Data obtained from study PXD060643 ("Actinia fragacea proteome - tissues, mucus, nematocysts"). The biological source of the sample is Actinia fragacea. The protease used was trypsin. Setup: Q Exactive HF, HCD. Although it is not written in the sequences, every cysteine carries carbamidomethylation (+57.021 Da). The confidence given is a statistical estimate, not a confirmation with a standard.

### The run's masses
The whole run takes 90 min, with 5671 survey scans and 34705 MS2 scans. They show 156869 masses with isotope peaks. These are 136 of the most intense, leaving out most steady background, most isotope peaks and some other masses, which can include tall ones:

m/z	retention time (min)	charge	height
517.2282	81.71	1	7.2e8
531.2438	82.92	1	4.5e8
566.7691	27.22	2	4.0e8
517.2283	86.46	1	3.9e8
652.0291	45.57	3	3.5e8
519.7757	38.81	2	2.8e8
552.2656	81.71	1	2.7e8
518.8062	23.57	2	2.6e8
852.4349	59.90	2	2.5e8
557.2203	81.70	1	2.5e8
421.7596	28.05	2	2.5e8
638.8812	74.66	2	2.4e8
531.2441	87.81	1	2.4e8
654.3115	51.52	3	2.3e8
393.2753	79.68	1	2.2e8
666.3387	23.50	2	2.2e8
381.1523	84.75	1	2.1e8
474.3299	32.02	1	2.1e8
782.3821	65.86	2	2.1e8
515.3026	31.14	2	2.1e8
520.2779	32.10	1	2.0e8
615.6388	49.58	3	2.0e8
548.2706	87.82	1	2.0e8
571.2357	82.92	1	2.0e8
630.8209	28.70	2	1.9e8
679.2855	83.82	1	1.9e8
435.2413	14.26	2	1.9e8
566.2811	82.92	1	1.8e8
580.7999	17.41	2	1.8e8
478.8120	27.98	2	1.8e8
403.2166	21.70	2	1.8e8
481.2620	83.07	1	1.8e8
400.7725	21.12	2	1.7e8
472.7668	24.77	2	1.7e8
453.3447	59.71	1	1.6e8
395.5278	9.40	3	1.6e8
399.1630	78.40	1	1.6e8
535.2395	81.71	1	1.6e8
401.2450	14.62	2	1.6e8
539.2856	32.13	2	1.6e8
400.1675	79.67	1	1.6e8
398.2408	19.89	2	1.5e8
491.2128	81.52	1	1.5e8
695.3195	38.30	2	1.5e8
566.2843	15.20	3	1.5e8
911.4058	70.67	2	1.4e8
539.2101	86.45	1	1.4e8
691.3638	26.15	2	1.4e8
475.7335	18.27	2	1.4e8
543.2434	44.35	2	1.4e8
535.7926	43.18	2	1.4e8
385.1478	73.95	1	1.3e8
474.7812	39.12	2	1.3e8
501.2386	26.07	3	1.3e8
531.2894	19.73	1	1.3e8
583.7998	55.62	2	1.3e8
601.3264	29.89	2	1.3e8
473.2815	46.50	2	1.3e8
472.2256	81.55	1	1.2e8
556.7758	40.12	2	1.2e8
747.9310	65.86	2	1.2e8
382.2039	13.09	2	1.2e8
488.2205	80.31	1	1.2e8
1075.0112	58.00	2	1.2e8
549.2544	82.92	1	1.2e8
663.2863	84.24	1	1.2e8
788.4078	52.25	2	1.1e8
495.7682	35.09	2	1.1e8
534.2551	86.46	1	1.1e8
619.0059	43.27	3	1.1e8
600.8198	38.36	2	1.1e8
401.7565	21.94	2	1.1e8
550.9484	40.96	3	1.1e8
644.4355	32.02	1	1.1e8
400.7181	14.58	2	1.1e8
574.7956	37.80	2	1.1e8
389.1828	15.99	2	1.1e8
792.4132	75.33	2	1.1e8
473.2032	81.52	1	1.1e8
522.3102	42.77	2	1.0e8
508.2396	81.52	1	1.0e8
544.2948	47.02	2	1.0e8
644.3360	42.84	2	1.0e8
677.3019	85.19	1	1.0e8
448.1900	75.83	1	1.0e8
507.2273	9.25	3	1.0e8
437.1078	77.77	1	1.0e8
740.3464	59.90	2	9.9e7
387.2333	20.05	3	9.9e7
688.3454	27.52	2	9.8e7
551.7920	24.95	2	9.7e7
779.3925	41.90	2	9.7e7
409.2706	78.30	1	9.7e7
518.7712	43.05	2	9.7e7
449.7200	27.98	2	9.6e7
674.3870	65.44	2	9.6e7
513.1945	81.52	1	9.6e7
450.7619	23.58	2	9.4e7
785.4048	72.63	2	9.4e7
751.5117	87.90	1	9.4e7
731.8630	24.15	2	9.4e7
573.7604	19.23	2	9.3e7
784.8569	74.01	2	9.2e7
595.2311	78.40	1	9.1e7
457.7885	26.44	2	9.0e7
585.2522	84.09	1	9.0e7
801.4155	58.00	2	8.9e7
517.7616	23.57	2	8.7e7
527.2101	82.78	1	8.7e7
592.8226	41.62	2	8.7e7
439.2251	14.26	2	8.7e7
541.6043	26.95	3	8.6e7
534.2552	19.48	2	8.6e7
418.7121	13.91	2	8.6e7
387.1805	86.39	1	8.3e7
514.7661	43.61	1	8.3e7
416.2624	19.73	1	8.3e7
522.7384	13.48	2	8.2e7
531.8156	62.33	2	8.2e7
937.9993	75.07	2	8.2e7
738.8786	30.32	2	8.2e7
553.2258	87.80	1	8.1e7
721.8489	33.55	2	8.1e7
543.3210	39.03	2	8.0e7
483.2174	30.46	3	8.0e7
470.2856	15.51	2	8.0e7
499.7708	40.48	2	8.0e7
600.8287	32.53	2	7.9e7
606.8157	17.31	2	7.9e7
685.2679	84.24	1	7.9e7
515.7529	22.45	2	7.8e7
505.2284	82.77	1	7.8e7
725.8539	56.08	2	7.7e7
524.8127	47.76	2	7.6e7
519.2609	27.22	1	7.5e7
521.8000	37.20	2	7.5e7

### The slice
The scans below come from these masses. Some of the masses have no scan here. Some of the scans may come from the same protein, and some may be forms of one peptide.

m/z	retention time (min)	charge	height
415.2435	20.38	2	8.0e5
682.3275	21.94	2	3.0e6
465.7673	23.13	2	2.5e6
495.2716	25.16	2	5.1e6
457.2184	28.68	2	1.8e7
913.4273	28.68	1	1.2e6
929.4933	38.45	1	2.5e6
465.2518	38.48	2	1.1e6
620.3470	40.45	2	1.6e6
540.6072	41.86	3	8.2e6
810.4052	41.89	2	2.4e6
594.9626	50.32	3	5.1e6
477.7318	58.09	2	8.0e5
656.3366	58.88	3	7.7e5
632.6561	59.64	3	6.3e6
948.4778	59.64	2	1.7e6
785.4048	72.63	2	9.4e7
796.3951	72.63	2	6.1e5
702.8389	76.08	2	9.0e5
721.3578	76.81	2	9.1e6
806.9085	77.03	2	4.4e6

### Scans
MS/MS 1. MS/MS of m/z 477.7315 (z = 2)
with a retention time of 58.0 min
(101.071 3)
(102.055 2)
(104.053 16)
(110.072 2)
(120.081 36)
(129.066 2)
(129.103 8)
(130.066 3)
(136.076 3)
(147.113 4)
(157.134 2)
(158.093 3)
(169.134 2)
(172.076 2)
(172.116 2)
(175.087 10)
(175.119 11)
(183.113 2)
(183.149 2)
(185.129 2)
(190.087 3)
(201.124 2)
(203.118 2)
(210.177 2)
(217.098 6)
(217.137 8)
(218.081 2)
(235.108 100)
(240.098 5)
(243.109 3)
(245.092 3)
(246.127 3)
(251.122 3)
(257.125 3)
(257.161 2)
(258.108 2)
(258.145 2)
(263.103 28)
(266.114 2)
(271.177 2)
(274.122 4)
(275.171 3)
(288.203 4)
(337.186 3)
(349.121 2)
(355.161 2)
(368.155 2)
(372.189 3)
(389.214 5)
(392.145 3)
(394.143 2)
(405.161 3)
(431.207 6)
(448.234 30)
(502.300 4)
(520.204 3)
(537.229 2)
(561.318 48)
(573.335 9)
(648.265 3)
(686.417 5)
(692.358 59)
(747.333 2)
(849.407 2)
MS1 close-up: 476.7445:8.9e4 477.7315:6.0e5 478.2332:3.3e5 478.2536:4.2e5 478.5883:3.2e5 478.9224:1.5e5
Peaks accounted for:
y1	175.119
y2	288.203
y3	448.234
y4	561.318
y5	692.358
b2	263.103
b3	394.143
y1-NH3	158.093
y2-NH3	271.177
y3-NH3	431.207
b2-H2O	245.092
a2	235.108
int. IC-CO	246.127
int. IC	274.122
int. MIC	405.161
imm. M	104.053
imm. F	120.081
Peptide matches: {"DFMICLR": "98%"}
From: Uncharacterized protein LOC116295464 (LOC116295464, A0A6P8HUT7, Actinia tenebrosa)

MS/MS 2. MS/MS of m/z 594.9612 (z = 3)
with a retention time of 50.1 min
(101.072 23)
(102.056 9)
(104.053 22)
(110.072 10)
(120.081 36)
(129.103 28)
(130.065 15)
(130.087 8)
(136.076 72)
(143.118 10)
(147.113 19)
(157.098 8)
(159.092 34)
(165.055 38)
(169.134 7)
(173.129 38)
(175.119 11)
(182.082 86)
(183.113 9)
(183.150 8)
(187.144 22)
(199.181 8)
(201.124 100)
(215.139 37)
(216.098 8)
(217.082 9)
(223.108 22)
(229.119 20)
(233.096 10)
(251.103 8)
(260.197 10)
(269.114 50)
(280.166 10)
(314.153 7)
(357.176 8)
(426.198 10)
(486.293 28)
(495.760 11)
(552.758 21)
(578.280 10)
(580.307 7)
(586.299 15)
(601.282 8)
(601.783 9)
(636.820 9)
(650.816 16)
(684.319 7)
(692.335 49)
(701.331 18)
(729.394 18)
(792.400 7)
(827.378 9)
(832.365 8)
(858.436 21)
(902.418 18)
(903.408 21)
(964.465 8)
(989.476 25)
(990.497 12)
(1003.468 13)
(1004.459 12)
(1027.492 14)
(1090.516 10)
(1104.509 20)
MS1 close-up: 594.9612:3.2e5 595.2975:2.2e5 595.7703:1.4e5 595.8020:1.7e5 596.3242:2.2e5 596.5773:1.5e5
Peaks accounted for:
y1	182.082
y2	269.114
y10^2+	578.280
b2	229.119
b3	357.176
b9	989.476
b10	1104.509
b10^2+	552.758
b11^2+	601.282
b12^2+	650.816
y2-H2O	251.103
b4-H2O	426.198
b13-H2O^2+	692.335
b15-H2O^2+	792.400
a2	201.124
int. TI-CO	187.144
int. TI	215.139
int. QS	216.098
imm. Q	101.072
imm. H	110.072
imm. Y	136.076
b11^2+ isotope	601.783
Peptide matches: {"DIQSIASHHDPVTISY": "99%"}
From: Uncharacterized protein LOC116295464 (LOC116295464, A0A6P8HUT7, Actinia tenebrosa)

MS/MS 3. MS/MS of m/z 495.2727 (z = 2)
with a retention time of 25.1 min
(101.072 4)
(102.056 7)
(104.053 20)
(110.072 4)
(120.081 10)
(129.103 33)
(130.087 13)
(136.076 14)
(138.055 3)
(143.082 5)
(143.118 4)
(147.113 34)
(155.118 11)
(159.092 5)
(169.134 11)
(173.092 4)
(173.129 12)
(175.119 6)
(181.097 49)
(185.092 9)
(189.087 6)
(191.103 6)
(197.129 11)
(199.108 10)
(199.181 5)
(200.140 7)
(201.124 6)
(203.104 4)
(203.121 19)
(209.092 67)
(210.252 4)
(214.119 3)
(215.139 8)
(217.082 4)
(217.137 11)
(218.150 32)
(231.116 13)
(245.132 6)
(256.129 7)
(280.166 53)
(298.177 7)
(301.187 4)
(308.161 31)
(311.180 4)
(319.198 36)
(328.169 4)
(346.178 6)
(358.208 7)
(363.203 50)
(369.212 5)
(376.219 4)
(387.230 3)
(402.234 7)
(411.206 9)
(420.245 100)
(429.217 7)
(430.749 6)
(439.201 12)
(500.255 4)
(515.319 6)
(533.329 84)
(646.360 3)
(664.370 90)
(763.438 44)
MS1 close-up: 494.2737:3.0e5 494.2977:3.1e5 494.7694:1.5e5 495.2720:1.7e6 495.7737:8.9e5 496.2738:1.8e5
Peaks accounted for:
y1	147.113
y2	218.150
y3	319.198
y4	420.245
y5	533.329
y6	664.370
y7	763.438
y8^2+	430.749
y1-H2O	129.103
y1-NH3	130.087
y2-H2O	200.140
y2-NH3	201.124
y3-H2O	301.187
y4-H2O	402.234
y5-H2O	515.319
y6-H2O	646.360
b2-H2O	209.092
b3-H2O	308.161
b4-H2O	439.201
a1	102.056
a2	199.108
a3	298.177
int. PV-CO	169.134
int. TA	173.092
int. TT-H2O	185.092
int. PV	197.129
int. TT	203.104
int. VM-CO	203.121
int. IT	215.139
int. MI-CO	217.137
int. VM	231.116
int. MI	245.132
int. PVM	328.169
int. MIT	346.178
imm. M	104.053
Peptide matches: {"EPVMITTAK": "99%"}
From: Uncharacterized protein LOC116295464 (LOC116295464, A0A6P8HUT7, Actinia tenebrosa)

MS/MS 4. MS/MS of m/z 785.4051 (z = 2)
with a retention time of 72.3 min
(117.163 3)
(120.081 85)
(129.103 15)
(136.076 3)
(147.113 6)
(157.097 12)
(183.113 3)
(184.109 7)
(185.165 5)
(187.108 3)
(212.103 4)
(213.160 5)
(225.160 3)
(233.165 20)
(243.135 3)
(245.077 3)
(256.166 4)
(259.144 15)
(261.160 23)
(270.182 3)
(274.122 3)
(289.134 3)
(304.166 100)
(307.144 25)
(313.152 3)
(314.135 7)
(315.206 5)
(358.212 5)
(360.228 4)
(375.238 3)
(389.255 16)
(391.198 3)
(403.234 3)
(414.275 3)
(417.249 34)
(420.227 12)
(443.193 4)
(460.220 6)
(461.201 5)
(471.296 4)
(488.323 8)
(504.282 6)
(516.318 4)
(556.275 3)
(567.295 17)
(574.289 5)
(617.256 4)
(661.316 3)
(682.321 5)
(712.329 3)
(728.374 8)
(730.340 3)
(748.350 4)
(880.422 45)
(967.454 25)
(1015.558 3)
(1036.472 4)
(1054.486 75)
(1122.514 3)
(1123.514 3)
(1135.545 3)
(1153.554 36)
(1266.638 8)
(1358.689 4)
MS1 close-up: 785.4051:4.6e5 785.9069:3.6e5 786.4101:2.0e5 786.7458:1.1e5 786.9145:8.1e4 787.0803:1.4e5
Peaks accounted for:
y1	147.113
y2	307.144
y3	420.227
y4	567.295
y5	682.321
y7	880.422
y8	967.454
y9	1054.486
y10	1153.554
y11	1266.638
b2	157.097
b3	304.166
b4	417.249
b5	516.318
y2-H2O	289.134
y9-H2O	1036.472
y10-H2O	1135.545
a2	129.103
a4	389.255
a5	488.323
int. LV-CO	185.165
int. VS	187.108
int. LV	213.160
int. FL-CO	233.165
int. FL	261.160
int. LC	274.122
int. PTD	314.135
int. VFL	360.228
int. PTDF	461.201
int. PTDFL	574.289
imm. F	120.081
Peptide matches: {"GVFLVSSPTDFLCK": "99%"}
From: Uncharacterized protein LOC116295464 (LOC116295464, A0A6P8HUT7, Actinia tenebrosa)

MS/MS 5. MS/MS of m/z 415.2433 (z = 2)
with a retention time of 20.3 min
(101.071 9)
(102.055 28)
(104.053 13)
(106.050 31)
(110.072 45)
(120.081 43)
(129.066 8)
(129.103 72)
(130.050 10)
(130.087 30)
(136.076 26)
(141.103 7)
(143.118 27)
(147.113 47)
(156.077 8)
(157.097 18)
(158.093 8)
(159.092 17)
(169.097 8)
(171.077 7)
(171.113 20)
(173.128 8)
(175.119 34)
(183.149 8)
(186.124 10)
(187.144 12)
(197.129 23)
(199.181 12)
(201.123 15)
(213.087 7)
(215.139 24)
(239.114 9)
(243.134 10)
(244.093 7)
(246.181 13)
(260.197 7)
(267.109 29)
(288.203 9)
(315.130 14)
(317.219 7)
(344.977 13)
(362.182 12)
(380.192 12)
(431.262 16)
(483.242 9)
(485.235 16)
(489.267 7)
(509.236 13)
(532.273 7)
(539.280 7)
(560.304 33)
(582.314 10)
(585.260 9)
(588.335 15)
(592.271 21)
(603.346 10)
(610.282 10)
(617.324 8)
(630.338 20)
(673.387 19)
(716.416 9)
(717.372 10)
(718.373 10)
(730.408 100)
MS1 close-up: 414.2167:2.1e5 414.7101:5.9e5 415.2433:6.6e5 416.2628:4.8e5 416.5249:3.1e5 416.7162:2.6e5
Peaks accounted for:
y1	147.113
y2	246.181
y3	317.219
y4	431.262
y5	560.304
y6	673.387
y7	730.408
b2	157.097
y1-NH3	130.087
a2	129.103
int. ENA	315.130
imm. E	102.055
Peptide matches: {"VGIENAVK": "99%"}
From: Uncharacterized protein LOC116295464 (LOC116295464, A0A6P8HUT7, Actinia tenebrosa)

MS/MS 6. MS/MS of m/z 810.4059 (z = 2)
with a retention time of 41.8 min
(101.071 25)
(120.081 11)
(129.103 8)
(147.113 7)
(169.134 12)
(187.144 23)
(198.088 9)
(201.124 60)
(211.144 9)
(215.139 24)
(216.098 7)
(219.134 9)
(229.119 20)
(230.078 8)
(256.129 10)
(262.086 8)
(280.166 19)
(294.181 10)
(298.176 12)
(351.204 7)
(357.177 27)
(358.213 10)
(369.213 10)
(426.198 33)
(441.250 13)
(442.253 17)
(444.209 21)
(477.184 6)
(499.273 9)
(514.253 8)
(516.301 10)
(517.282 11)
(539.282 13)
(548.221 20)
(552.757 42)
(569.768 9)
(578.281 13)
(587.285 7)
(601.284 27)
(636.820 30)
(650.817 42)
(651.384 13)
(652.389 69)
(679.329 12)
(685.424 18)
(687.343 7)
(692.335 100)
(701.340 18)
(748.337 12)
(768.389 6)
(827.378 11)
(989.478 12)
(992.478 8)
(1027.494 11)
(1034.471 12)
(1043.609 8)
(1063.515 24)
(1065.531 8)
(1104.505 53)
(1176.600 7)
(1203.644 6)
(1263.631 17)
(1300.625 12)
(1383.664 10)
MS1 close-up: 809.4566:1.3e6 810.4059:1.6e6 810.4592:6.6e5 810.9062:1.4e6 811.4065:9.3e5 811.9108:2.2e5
Against scan 2, the neutral mass is about 163.06 Da lighter. Recurring here: that scan's b2, b3, b9, b10, b10^2+, b11^2+ and b12^2+.
Peaks accounted for:
y2	219.134
y5	516.301
y7	768.389
y9	992.478
y10	1063.515
y11	1176.600
y12	1263.631
b2	229.119
b3	357.177
b4	444.209
b9	989.478
b10	1104.505
b10^2+	552.757
b11^2+	601.284
b12	1300.625
b12^2+	650.817
b13^2+	701.340
y13-H2O^2+	687.343
b4-H2O	426.198
b5-H2O	539.282
b13-H2O	1383.664
b13-H2O^2+	692.335
a2	201.124
int. TI-CO	187.144
int. QS-H2O	198.088
int. TI	215.139
int. QS	216.098
int. PVT-H2O	280.166
int. PVT	298.176
int. SHHD	477.184
imm. Q	101.071
Peptide matches: {"DIQSIASHHDPVTIS": "99%"}
From: Uncharacterized protein LOC116295464 (LOC116295464, A0A6P8HUT7, Actinia tenebrosa)

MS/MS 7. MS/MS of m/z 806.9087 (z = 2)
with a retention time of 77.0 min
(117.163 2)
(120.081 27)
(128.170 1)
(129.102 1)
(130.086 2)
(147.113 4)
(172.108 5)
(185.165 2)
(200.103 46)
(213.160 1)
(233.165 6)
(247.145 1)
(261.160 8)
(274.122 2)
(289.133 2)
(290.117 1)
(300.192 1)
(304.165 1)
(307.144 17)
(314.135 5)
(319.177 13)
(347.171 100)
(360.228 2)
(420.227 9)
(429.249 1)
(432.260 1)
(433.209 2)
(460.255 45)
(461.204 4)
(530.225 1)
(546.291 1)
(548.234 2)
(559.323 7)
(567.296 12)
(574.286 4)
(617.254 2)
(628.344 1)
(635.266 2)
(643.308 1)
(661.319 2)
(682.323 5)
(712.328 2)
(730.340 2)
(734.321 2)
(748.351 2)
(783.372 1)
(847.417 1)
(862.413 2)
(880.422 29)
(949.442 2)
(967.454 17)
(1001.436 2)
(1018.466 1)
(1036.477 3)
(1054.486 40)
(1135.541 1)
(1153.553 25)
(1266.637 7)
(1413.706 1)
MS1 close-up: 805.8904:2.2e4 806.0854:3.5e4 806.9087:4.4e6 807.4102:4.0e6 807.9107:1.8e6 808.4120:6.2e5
Relative to scan 4, this peptide measures about 43.01 Da heavier. Recurring here: scan 4's y3, y4, y5, y7, y8, y9, y10 and y11. Moved by the same mass: that scan's b2 to 200.103, b3 to 347.171, b4 to 460.255, b5 to 559.323.
Peaks accounted for:
y1	147.113
y2	307.144
y3	420.227
y4	567.296
y5	682.323
y6	783.372
y7	880.422
y8	967.454
y9	1054.486
y10	1153.553
y11	1266.637
y12	1413.706
b2	200.103
b3	347.171
b4	460.255
b5	559.323
y1-H2O	129.102
y1-NH3	130.086
y2-H2O	289.133
y2-NH3	290.117
y7-H2O	862.413
y8-H2O	949.442
y9-H2O	1036.477
y10-H2O	1135.541
b6-H2O	628.344
a2	172.108
a3	319.177
a4	432.260
int. LV-CO	185.165
int. LV	213.160
int. FL-CO	233.165
int. VF	247.145
int. FL	261.160
int. LC	274.122
int. LVS	300.192
int. PTD	314.135
int. VFL	360.228
int. PTDF	461.204
int. PTDFL	574.286
int. PTDFLC	734.321
imm. F	120.081
Peptide matches: {"(carb)-GVFLVSSPTDFLCK": "90%"}
From: Uncharacterized protein LOC116295464 (LOC116295464, A0A6P8HUT7, Actinia tenebrosa)

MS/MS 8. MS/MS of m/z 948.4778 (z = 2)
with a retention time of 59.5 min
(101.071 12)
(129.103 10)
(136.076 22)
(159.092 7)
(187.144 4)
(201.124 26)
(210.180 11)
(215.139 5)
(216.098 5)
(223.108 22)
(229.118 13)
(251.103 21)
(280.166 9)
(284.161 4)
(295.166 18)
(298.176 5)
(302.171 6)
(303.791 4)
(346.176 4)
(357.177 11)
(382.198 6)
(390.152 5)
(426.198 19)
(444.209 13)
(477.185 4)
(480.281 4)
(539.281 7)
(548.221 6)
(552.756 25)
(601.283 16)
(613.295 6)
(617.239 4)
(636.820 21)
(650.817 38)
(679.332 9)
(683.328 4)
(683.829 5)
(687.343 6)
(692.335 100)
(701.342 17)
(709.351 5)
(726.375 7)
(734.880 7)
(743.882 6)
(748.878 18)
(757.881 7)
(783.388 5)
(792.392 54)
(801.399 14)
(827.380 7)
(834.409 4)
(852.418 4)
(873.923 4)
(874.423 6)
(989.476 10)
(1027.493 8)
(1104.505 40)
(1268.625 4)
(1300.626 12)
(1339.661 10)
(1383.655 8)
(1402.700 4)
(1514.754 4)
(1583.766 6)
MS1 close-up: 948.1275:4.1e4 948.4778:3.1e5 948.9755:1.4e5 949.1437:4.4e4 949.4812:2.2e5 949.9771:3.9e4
Relative to scan 2, this peptide measures about 113.08 Da heavier. Shared peaks include that scan's b2, b3, b9, b10, b10^2+, b11^2+ and b12^2+. Shifted by that mass: that scan's y1 to 295.166 (y2 here), y2 to 382.198 (y3 here).
Peaks accounted for:
y2	295.166
y3	382.198
y11	1268.625
y12	1339.661
b2	229.118
b3	357.177
b4	444.209
b8	852.418
b9	989.476
b10	1104.505
b10^2+	552.756
b11^2+	601.283
b12	1300.626
b12^2+	650.817
b13^2+	701.342
b14	1514.754
b14^2+	757.881
b15^2+	801.399
b4-H2O	426.198
b5-H2O	539.281
b13-H2O	1383.655
b13-H2O^2+	692.335
b14-H2O^2+	748.878
b15-H2O	1583.766
b15-H2O^2+	792.392
b16-H2O^2+	873.923
b16-NH3^2+	874.423
a2	201.124
int. TI-CO	187.144
int. TI	215.139
int. QS	216.098
int. SY-CO	223.108
int. SY	251.103
int. PVT-H2O	280.166
int. TIS-H2O	284.161
int. PVT	298.176
int. TIS	302.171
int. HHD	390.152
int. SHHD	477.185
imm. Q	101.071
imm. Y	136.076
Peptide matches: {"DIQSIASHHDPVTISYL": "99%"}
From: Uncharacterized protein LOC116295464 (LOC116295464, A0A6P8HUT7, Actinia tenebrosa)

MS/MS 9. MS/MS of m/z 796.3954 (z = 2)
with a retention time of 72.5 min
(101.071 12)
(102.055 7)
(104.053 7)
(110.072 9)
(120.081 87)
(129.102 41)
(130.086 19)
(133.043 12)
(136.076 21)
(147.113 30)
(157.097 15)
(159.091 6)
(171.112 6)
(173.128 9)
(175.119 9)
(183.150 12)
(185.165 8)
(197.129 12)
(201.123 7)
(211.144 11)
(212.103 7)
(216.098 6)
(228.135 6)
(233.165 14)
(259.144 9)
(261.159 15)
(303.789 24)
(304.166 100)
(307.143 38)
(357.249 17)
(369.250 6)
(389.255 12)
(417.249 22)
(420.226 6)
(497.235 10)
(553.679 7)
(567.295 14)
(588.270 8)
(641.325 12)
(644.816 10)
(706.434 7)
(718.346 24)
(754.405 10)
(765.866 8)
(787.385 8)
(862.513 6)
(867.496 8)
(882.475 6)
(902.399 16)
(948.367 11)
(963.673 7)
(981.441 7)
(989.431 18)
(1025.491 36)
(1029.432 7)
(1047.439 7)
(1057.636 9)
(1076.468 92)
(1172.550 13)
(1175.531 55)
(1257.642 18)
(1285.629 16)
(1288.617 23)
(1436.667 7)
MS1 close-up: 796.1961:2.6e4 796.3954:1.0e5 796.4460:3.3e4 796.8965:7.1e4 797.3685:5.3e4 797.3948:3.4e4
Against scan 4, this peptide measures about 21.98 Da heavier. The peaks in common include that scan's b2, b3, b4, y1, y2, y3 and y4. Moved by the same mass: scan 4's y7 to 902.399, y8 to 989.431, y9 to 1076.468, y10 to 1175.531, y11 to 1288.617.
Peaks accounted for:
y1	147.113
y2	307.143
y3	420.226
y4	567.295
y7	902.399
y8	989.431
y9	1076.468
y10	1175.531
y10^2+	588.270
y11	1288.617
y11^2+	644.816
y12^2+	718.346
b2	157.097
b3	304.166
b4	417.249
b10	1025.491
b11	1172.550
b12	1285.629
y1-NH3	130.086
a2	129.102
a4	389.255
a12	1257.642
parent-H2O^2+	787.385
int. FL-CO	233.165
int. FL	261.159
imm. F	120.081
imm. C(cam)	133.043
Peptide matches: {"GVFLVSSPTDFLCK, carrying a sodium ion in place of a proton (+21.982 Da) at an undetermined site": "90%"}
From: Uncharacterized protein LOC116295464 (LOC116295464, A0A6P8HUT7, Actinia tenebrosa)

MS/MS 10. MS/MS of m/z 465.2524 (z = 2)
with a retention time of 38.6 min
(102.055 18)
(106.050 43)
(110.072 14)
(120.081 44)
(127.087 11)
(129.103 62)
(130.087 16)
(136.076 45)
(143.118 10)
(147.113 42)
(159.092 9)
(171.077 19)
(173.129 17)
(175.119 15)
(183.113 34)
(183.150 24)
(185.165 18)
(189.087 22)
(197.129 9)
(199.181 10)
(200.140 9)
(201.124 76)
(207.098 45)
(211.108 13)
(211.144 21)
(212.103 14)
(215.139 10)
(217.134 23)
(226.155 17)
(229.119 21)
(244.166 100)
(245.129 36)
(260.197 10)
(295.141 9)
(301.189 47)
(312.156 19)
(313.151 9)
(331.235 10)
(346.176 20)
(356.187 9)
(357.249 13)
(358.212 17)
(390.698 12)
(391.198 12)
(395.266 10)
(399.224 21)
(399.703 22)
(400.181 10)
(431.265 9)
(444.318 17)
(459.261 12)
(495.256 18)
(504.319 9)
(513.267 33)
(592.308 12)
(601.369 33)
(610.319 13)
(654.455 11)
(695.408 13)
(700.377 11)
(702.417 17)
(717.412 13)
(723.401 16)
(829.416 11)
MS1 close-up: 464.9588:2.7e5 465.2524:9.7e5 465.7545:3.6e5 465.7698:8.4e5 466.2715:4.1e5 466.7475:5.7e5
Peaks accounted for:
y1	106.050
y2	207.098
b2	211.144
b5	513.267
b6	610.319
b7	723.401
y2-H2O	189.087
y4-H2O	399.224
b5-H2O	495.256
b6-H2O	592.308
a2	183.150
a7	695.408
Peptide matches: {"LPNTSPLTS": "99%"}
From: Uncharacterized protein LOC116295464 (LOC116295464, A0A6P8HUT7, Actinia tenebrosa)

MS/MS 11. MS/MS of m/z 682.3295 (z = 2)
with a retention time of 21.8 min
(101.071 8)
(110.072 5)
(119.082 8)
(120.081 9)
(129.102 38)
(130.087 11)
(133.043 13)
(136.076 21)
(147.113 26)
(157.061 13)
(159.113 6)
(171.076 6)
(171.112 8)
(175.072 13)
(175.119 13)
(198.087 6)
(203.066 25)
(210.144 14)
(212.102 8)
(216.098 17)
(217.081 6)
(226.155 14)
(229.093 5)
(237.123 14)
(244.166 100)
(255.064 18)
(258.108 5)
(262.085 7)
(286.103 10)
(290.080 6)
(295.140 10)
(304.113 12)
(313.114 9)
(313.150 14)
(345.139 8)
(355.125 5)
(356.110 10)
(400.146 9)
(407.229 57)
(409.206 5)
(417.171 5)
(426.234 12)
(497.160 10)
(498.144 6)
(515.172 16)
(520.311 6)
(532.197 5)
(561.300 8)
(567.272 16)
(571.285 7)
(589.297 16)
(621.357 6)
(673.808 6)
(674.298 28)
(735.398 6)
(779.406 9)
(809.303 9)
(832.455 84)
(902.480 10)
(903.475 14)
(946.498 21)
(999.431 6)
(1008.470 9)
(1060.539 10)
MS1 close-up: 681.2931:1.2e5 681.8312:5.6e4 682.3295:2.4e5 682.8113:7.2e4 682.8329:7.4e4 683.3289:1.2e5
Peaks accounted for:
y1	147.113
y2	244.166
y3	407.229
y4	520.311
y5	621.357
y6	735.398
y7	832.455
y8	946.498
y9	1060.539
b2	203.066
b3	304.113
b5	532.197
y1-H2O	129.102
y1-NH3	130.087
y2-H2O	226.155
b3-H2O	286.103
b4-H2O	400.146
b5-NH3	515.172
a2	175.072
parent-NH3^2+	673.808
int. TN-H2O	198.087
int. NP	212.102
int. TN	216.098
int. DT	217.081
int. NN	229.093
int. PNT-H2O	295.140
int. PNT	313.150
int. PNTI	426.234
int. PNTIY	589.297
imm. Y	136.076
Peptide matches: {"SDTNNPNTIYPK": "99%"}
From: Uncharacterized protein LOC116295464 (LOC116295464, A0A6P8HUT7, Actinia tenebrosa)

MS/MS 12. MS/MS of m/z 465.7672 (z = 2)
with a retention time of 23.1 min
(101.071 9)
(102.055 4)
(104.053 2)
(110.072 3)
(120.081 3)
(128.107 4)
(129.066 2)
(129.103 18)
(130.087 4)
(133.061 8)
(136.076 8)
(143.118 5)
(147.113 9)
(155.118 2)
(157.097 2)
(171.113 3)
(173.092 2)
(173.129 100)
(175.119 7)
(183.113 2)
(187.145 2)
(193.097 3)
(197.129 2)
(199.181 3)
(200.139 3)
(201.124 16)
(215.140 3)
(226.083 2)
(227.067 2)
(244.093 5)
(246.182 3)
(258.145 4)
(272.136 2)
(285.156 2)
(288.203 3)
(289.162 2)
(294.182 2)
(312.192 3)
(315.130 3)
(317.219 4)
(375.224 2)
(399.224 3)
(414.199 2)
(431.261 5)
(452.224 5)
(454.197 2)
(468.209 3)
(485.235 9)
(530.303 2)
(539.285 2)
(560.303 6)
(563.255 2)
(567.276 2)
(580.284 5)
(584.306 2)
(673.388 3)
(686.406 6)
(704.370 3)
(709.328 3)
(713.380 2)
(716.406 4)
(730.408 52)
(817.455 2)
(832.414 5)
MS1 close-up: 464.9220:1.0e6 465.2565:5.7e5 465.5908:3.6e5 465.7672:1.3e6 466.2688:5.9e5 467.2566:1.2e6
Compared with scan 5, the neutral mass is about 101.05 Da heavier. The peaks in common include that scan's y1, y2, y3, y4, y5, y6 and y7. Shifted by that mass: that scan's b2 to 258.145 (b3 here).
Peaks accounted for:
y1	147.113
y2	246.182
y3	317.219
y4	431.261
y5	560.303
y6	673.388
y7	730.408
b2	201.124
b3	258.145
y1-H2O	129.103
y1-NH3	130.087
y7-NH3	713.380
b2-H2O	183.113
a2	173.129
int. GI-CO	143.118
int. VG	157.097
int. GI	171.113
int. EN-H2O	226.083
int. EN	244.093
int. NAV	285.156
int. ENA	315.130
int. VGIE	399.224
int. GIEN	414.199
imm. E	102.055
Peptide matches: {"TVGIENAVK": "99%"}
From: Uncharacterized protein LOC116295464 (LOC116295464, A0A6P8HUT7, Actinia tenebrosa)

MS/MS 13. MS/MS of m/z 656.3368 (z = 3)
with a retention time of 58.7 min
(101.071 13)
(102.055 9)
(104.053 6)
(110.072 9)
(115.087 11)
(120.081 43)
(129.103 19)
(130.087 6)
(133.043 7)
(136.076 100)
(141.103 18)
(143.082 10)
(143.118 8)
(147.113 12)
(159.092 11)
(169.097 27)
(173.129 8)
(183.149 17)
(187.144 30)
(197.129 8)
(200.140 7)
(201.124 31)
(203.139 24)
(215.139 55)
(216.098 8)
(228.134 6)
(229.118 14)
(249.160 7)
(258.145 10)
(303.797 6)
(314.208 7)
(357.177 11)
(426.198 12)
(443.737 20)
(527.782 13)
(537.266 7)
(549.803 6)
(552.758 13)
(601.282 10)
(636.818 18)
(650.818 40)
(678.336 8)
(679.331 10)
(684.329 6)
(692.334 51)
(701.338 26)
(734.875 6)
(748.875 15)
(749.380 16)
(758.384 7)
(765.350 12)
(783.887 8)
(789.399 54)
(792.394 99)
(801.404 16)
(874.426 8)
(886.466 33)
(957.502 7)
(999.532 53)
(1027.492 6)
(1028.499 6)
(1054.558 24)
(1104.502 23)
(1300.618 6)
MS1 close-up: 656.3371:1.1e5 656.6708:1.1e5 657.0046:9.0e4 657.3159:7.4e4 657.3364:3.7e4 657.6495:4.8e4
Against scan 8, this peptide measures about 71.05 Da heavier. Recurring here: scan 8's b3, b10, b10^2+, b11^2+, b12, b12^2+, b13^2+ and b15^2+.
Peaks accounted for:
y2	203.139
b2	229.118
b3	357.177
b10	1104.502
b10^2+	552.758
b11^2+	601.282
b12	1300.618
b12^2+	650.818
b13^2+	701.338
b15^2+	801.404
b4-H2O	426.198
b13-H2O^2+	692.334
b14-H2O^2+	748.875
b14-NH3^2+	749.380
b15-H2O^2+	792.394
b16-NH3^2+	874.426
a2	201.124
int. TI-CO	187.144
int. PV	197.129
int. TI	215.139
int. QS	216.098
int. VTI	314.208
imm. Q	101.071
imm. H	110.072
imm. Y	136.076
Peptide matches: {"DIQSIASHHDPVTISYLA": "90%"}
From: Uncharacterized protein LOC116295464 (LOC116295464, A0A6P8HUT7, Actinia tenebrosa)

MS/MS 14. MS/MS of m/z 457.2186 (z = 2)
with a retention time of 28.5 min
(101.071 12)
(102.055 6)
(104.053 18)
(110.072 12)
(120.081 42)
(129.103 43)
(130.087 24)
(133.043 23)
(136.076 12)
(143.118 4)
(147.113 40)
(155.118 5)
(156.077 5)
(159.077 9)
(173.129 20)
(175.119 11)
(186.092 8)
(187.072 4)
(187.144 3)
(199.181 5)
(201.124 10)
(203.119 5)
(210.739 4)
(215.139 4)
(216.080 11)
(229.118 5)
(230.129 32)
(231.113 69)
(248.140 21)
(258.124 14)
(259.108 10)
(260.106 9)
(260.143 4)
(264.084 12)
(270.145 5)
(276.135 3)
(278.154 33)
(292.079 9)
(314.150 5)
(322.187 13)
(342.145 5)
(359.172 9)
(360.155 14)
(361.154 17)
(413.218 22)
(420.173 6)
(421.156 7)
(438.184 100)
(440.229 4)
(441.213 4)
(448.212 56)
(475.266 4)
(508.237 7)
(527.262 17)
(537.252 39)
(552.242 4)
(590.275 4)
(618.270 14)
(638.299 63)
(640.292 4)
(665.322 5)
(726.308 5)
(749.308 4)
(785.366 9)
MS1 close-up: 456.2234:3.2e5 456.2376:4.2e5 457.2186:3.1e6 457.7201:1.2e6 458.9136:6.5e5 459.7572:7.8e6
Peaks accounted for:
y1	147.113
y2	278.154
y3	438.184
y4	537.252
y5	638.299
y6	785.366
b2	276.135
y1-H2O	129.103
y1-NH3	130.087
y2-H2O	260.143
y3-H2O	420.173
y3-NH3	421.156
b2-H2O	258.124
b2-NH3	259.108
b3-H2O	359.172
b3-NH3	360.155
b5-H2O	618.270
b6-H2O	749.308
a1	101.071
a2	248.140
parent-H2O^2+	448.212
int. TV-CO	173.129
int. TV	201.124
int. VC	260.106
int. CM-CO	264.084
int. CM	292.079
int. TVC	361.154
imm. M	104.053
imm. F	120.081
imm. C(cam)	133.043
Peptide matches: {"QFTVCMK": "99%"}
From: Uncharacterized protein LOC116295464 (LOC116295464, A0A6P8HUT7, Actinia tenebrosa)

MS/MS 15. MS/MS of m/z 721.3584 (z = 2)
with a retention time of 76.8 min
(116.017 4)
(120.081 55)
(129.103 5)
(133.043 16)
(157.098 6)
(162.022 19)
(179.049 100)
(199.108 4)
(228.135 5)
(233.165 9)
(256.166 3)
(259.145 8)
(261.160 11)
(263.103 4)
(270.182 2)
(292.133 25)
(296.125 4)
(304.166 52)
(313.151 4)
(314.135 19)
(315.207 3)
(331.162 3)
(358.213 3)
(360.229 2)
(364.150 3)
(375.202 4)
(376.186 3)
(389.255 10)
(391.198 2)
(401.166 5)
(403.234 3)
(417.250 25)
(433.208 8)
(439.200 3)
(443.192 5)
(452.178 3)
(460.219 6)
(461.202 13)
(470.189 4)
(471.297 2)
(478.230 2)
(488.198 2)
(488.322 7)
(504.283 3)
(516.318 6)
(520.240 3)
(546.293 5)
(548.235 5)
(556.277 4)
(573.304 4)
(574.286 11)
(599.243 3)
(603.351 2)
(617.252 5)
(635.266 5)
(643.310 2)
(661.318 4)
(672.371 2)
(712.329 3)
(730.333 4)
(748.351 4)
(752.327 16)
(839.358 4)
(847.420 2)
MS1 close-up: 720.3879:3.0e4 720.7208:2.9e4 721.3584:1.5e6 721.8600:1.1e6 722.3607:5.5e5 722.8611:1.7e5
Against scan 4, this peptide measures about 128.09 Da lighter. The peaks in common include scan 4's b2, b3, b4 and b5. Shifted by that mass: scan 4's y2 to 179.049 (y1 here), y3 to 292.133 (y2 here), y4 to 439.200 (y3 here), y7 to 752.327 (y6 here), y8 to 839.358 (y7 here).
Peaks accounted for:
y1	179.049
y2	292.133
y3	439.200
y6	752.327
y7	839.358
b2	157.098
b3	304.166
b4	417.250
b5	516.318
b6	603.351
b7-H2O	672.371
a2	129.103
a4	389.255
a5	488.322
int. PT	199.108
int. FL-CO	233.165
int. FL	261.160
int. DF	263.103
int. PTD-H2O	296.125
int. PTD	314.135
int. VFL	360.229
int. TDF	364.150
int. DFL	376.186
int. SPTD	401.166
int. PTDF	461.202
int. PTDFL	574.286
imm. F	120.081
imm. C(cam)	133.043
Peptide matches: {"GVFLVSSPTDFLC": "99%"}
From: Uncharacterized protein LOC116295464 (LOC116295464, A0A6P8HUT7, Actinia tenebrosa)

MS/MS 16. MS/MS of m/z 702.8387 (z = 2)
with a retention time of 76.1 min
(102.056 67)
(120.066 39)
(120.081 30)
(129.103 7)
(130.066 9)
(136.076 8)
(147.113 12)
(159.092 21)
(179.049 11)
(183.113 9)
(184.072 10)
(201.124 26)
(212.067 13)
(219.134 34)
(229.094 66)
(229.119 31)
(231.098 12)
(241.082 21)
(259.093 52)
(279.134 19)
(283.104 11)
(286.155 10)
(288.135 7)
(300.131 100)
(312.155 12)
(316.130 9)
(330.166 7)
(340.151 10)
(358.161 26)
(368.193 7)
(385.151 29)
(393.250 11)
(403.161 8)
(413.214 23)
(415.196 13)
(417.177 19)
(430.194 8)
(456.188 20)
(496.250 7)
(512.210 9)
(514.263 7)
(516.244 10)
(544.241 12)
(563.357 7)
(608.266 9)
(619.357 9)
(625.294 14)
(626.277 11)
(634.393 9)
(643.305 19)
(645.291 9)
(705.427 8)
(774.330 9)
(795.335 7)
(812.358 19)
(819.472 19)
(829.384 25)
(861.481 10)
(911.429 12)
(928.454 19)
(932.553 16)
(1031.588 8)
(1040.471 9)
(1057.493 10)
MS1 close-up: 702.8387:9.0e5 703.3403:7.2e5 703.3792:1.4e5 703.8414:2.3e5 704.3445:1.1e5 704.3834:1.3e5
Peaks accounted for:
y1	120.066
y2	219.134
b2	229.094
b3	300.131
b4	413.214
b5	514.263
b6	643.305
b7	829.384
b8	928.454
b9	1057.493
y1-H2O	102.056
y2-H2O	201.124
y3-H2O	330.166
b2-NH3	212.067
b3-NH3	283.104
b5-H2O	496.250
b6-H2O	625.294
b6-NH3	626.277
b7-NH3	812.358
b8-NH3	911.429
b9-NH3	1040.471
int. VE	229.119
int. TE	231.098
int. EE-H2O	241.082
int. EE	259.093
int. WV	286.155
int. EW-CO	288.135
int. EW	316.130
int. VEE-H2O	340.151
int. VEE	358.161
int. EWV	415.196
int. TEW	417.177
int. TEWV	516.244
int. EWVE	544.241
imm. W	159.092
Peptide matches: {"NNAITEWVEEVT": "99%"}
From: Uncharacterized protein LOC116295464 (LOC116295464, A0A6P8HUT7, Actinia tenebrosa)

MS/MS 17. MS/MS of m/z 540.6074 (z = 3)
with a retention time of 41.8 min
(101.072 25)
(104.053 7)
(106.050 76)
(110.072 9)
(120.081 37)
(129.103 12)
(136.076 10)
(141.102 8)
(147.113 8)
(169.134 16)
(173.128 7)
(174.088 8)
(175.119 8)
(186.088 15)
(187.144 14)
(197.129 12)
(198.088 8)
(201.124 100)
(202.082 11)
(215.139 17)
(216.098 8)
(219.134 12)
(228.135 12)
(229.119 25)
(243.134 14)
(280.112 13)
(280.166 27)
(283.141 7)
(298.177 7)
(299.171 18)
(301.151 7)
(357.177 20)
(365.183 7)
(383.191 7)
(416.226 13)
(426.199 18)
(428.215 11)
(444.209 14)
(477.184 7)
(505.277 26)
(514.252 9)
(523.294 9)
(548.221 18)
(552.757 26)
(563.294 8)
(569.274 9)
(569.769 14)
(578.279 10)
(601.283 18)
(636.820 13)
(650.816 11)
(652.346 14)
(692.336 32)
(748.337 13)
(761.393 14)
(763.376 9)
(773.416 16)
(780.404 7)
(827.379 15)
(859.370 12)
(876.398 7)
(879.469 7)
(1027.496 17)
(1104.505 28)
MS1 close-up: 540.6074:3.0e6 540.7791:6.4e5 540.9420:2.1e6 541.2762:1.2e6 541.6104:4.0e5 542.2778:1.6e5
Same neutral mass as scan 6, at another charge and at about the same time. The peaks in common include scan 6's b2, b3, b4, b10, b10^2+, b11^2+, b12^2+ and y2.
Peaks accounted for:
y1	106.050
y2	219.134
b2	229.119
b3	357.177
b4	444.209
b10	1104.505
b10^2+	552.757
b11^2+	601.283
b12^2+	650.816
b4-H2O	426.199
b13-H2O^2+	692.336
a2	201.124
int. PVT-H2O	280.166
int. PVT	298.177
int. SHHD	477.184
imm. Q	101.072
imm. H	110.072
Peptide matches: {"DIQSIASHHDPVTIS": "99%"}
From: Uncharacterized protein LOC116295464 (LOC116295464, A0A6P8HUT7, Actinia tenebrosa)

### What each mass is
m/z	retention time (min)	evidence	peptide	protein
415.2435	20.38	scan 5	VGIENAVK	Uncharacterized protein LOC116295464 (A0A6P8HUT7)
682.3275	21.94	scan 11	SDTNNPNTIYPK	Uncharacterized protein LOC116295464 (A0A6P8HUT7)
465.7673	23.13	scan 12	TVGIENAVK	Uncharacterized protein LOC116295464 (A0A6P8HUT7)
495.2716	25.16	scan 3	EPVMITTAK	Uncharacterized protein LOC116295464 (A0A6P8HUT7)
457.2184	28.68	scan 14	QFTVCMK	Uncharacterized protein LOC116295464 (A0A6P8HUT7)
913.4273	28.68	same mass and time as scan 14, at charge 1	QFTVCMK	Uncharacterized protein LOC116295464 (A0A6P8HUT7)
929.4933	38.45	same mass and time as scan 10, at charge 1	LPNTSPLTS	Uncharacterized protein LOC116295464 (A0A6P8HUT7)
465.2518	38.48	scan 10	LPNTSPLTS	Uncharacterized protein LOC116295464 (A0A6P8HUT7)
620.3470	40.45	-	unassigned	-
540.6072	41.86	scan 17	DIQSIASHHDPVTIS	Uncharacterized protein LOC116295464 (A0A6P8HUT7)
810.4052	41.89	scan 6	DIQSIASHHDPVTIS	Uncharacterized protein LOC116295464 (A0A6P8HUT7)
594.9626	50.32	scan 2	DIQSIASHHDPVTISY	Uncharacterized protein LOC116295464 (A0A6P8HUT7)
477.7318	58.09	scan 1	DFMICLR	Uncharacterized protein LOC116295464 (A0A6P8HUT7)
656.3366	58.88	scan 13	DIQSIASHHDPVTISYLA	Uncharacterized protein LOC116295464 (A0A6P8HUT7)
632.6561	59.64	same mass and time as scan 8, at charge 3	DIQSIASHHDPVTISYL	Uncharacterized protein LOC116295464 (A0A6P8HUT7)
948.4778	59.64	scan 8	DIQSIASHHDPVTISYL	Uncharacterized protein LOC116295464 (A0A6P8HUT7)
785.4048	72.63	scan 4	GVFLVSSPTDFLCK	Uncharacterized protein LOC116295464 (A0A6P8HUT7)
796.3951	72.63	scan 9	GVFLVSSPTDFLCK + a sodium ion in place of a proton (+21.982 Da) (site open)	Uncharacterized protein LOC116295464 (A0A6P8HUT7)
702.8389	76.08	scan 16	NNAITEWVEEVT	Uncharacterized protein LOC116295464 (A0A6P8HUT7)
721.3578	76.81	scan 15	GVFLVSSPTDFLC	Uncharacterized protein LOC116295464 (A0A6P8HUT7)
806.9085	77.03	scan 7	(carb)-GVFLVSSPTDFLCK	Uncharacterized protein LOC116295464 (A0A6P8HUT7)

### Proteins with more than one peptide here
- Scans 1, 2, 3, 4, 5, 6, 7, 8, 9, 10, 11, 12, 13, 14, 15, 16 and 17: 14 peptides of Uncharacterized protein LOC116295464 (LOC116295464, A0A6P8HUT7, Actinia tenebrosa). These scans cover residues 25-38, 172-178, 205-222, 239-247, 250-273 and 276-300 of its 680 residues.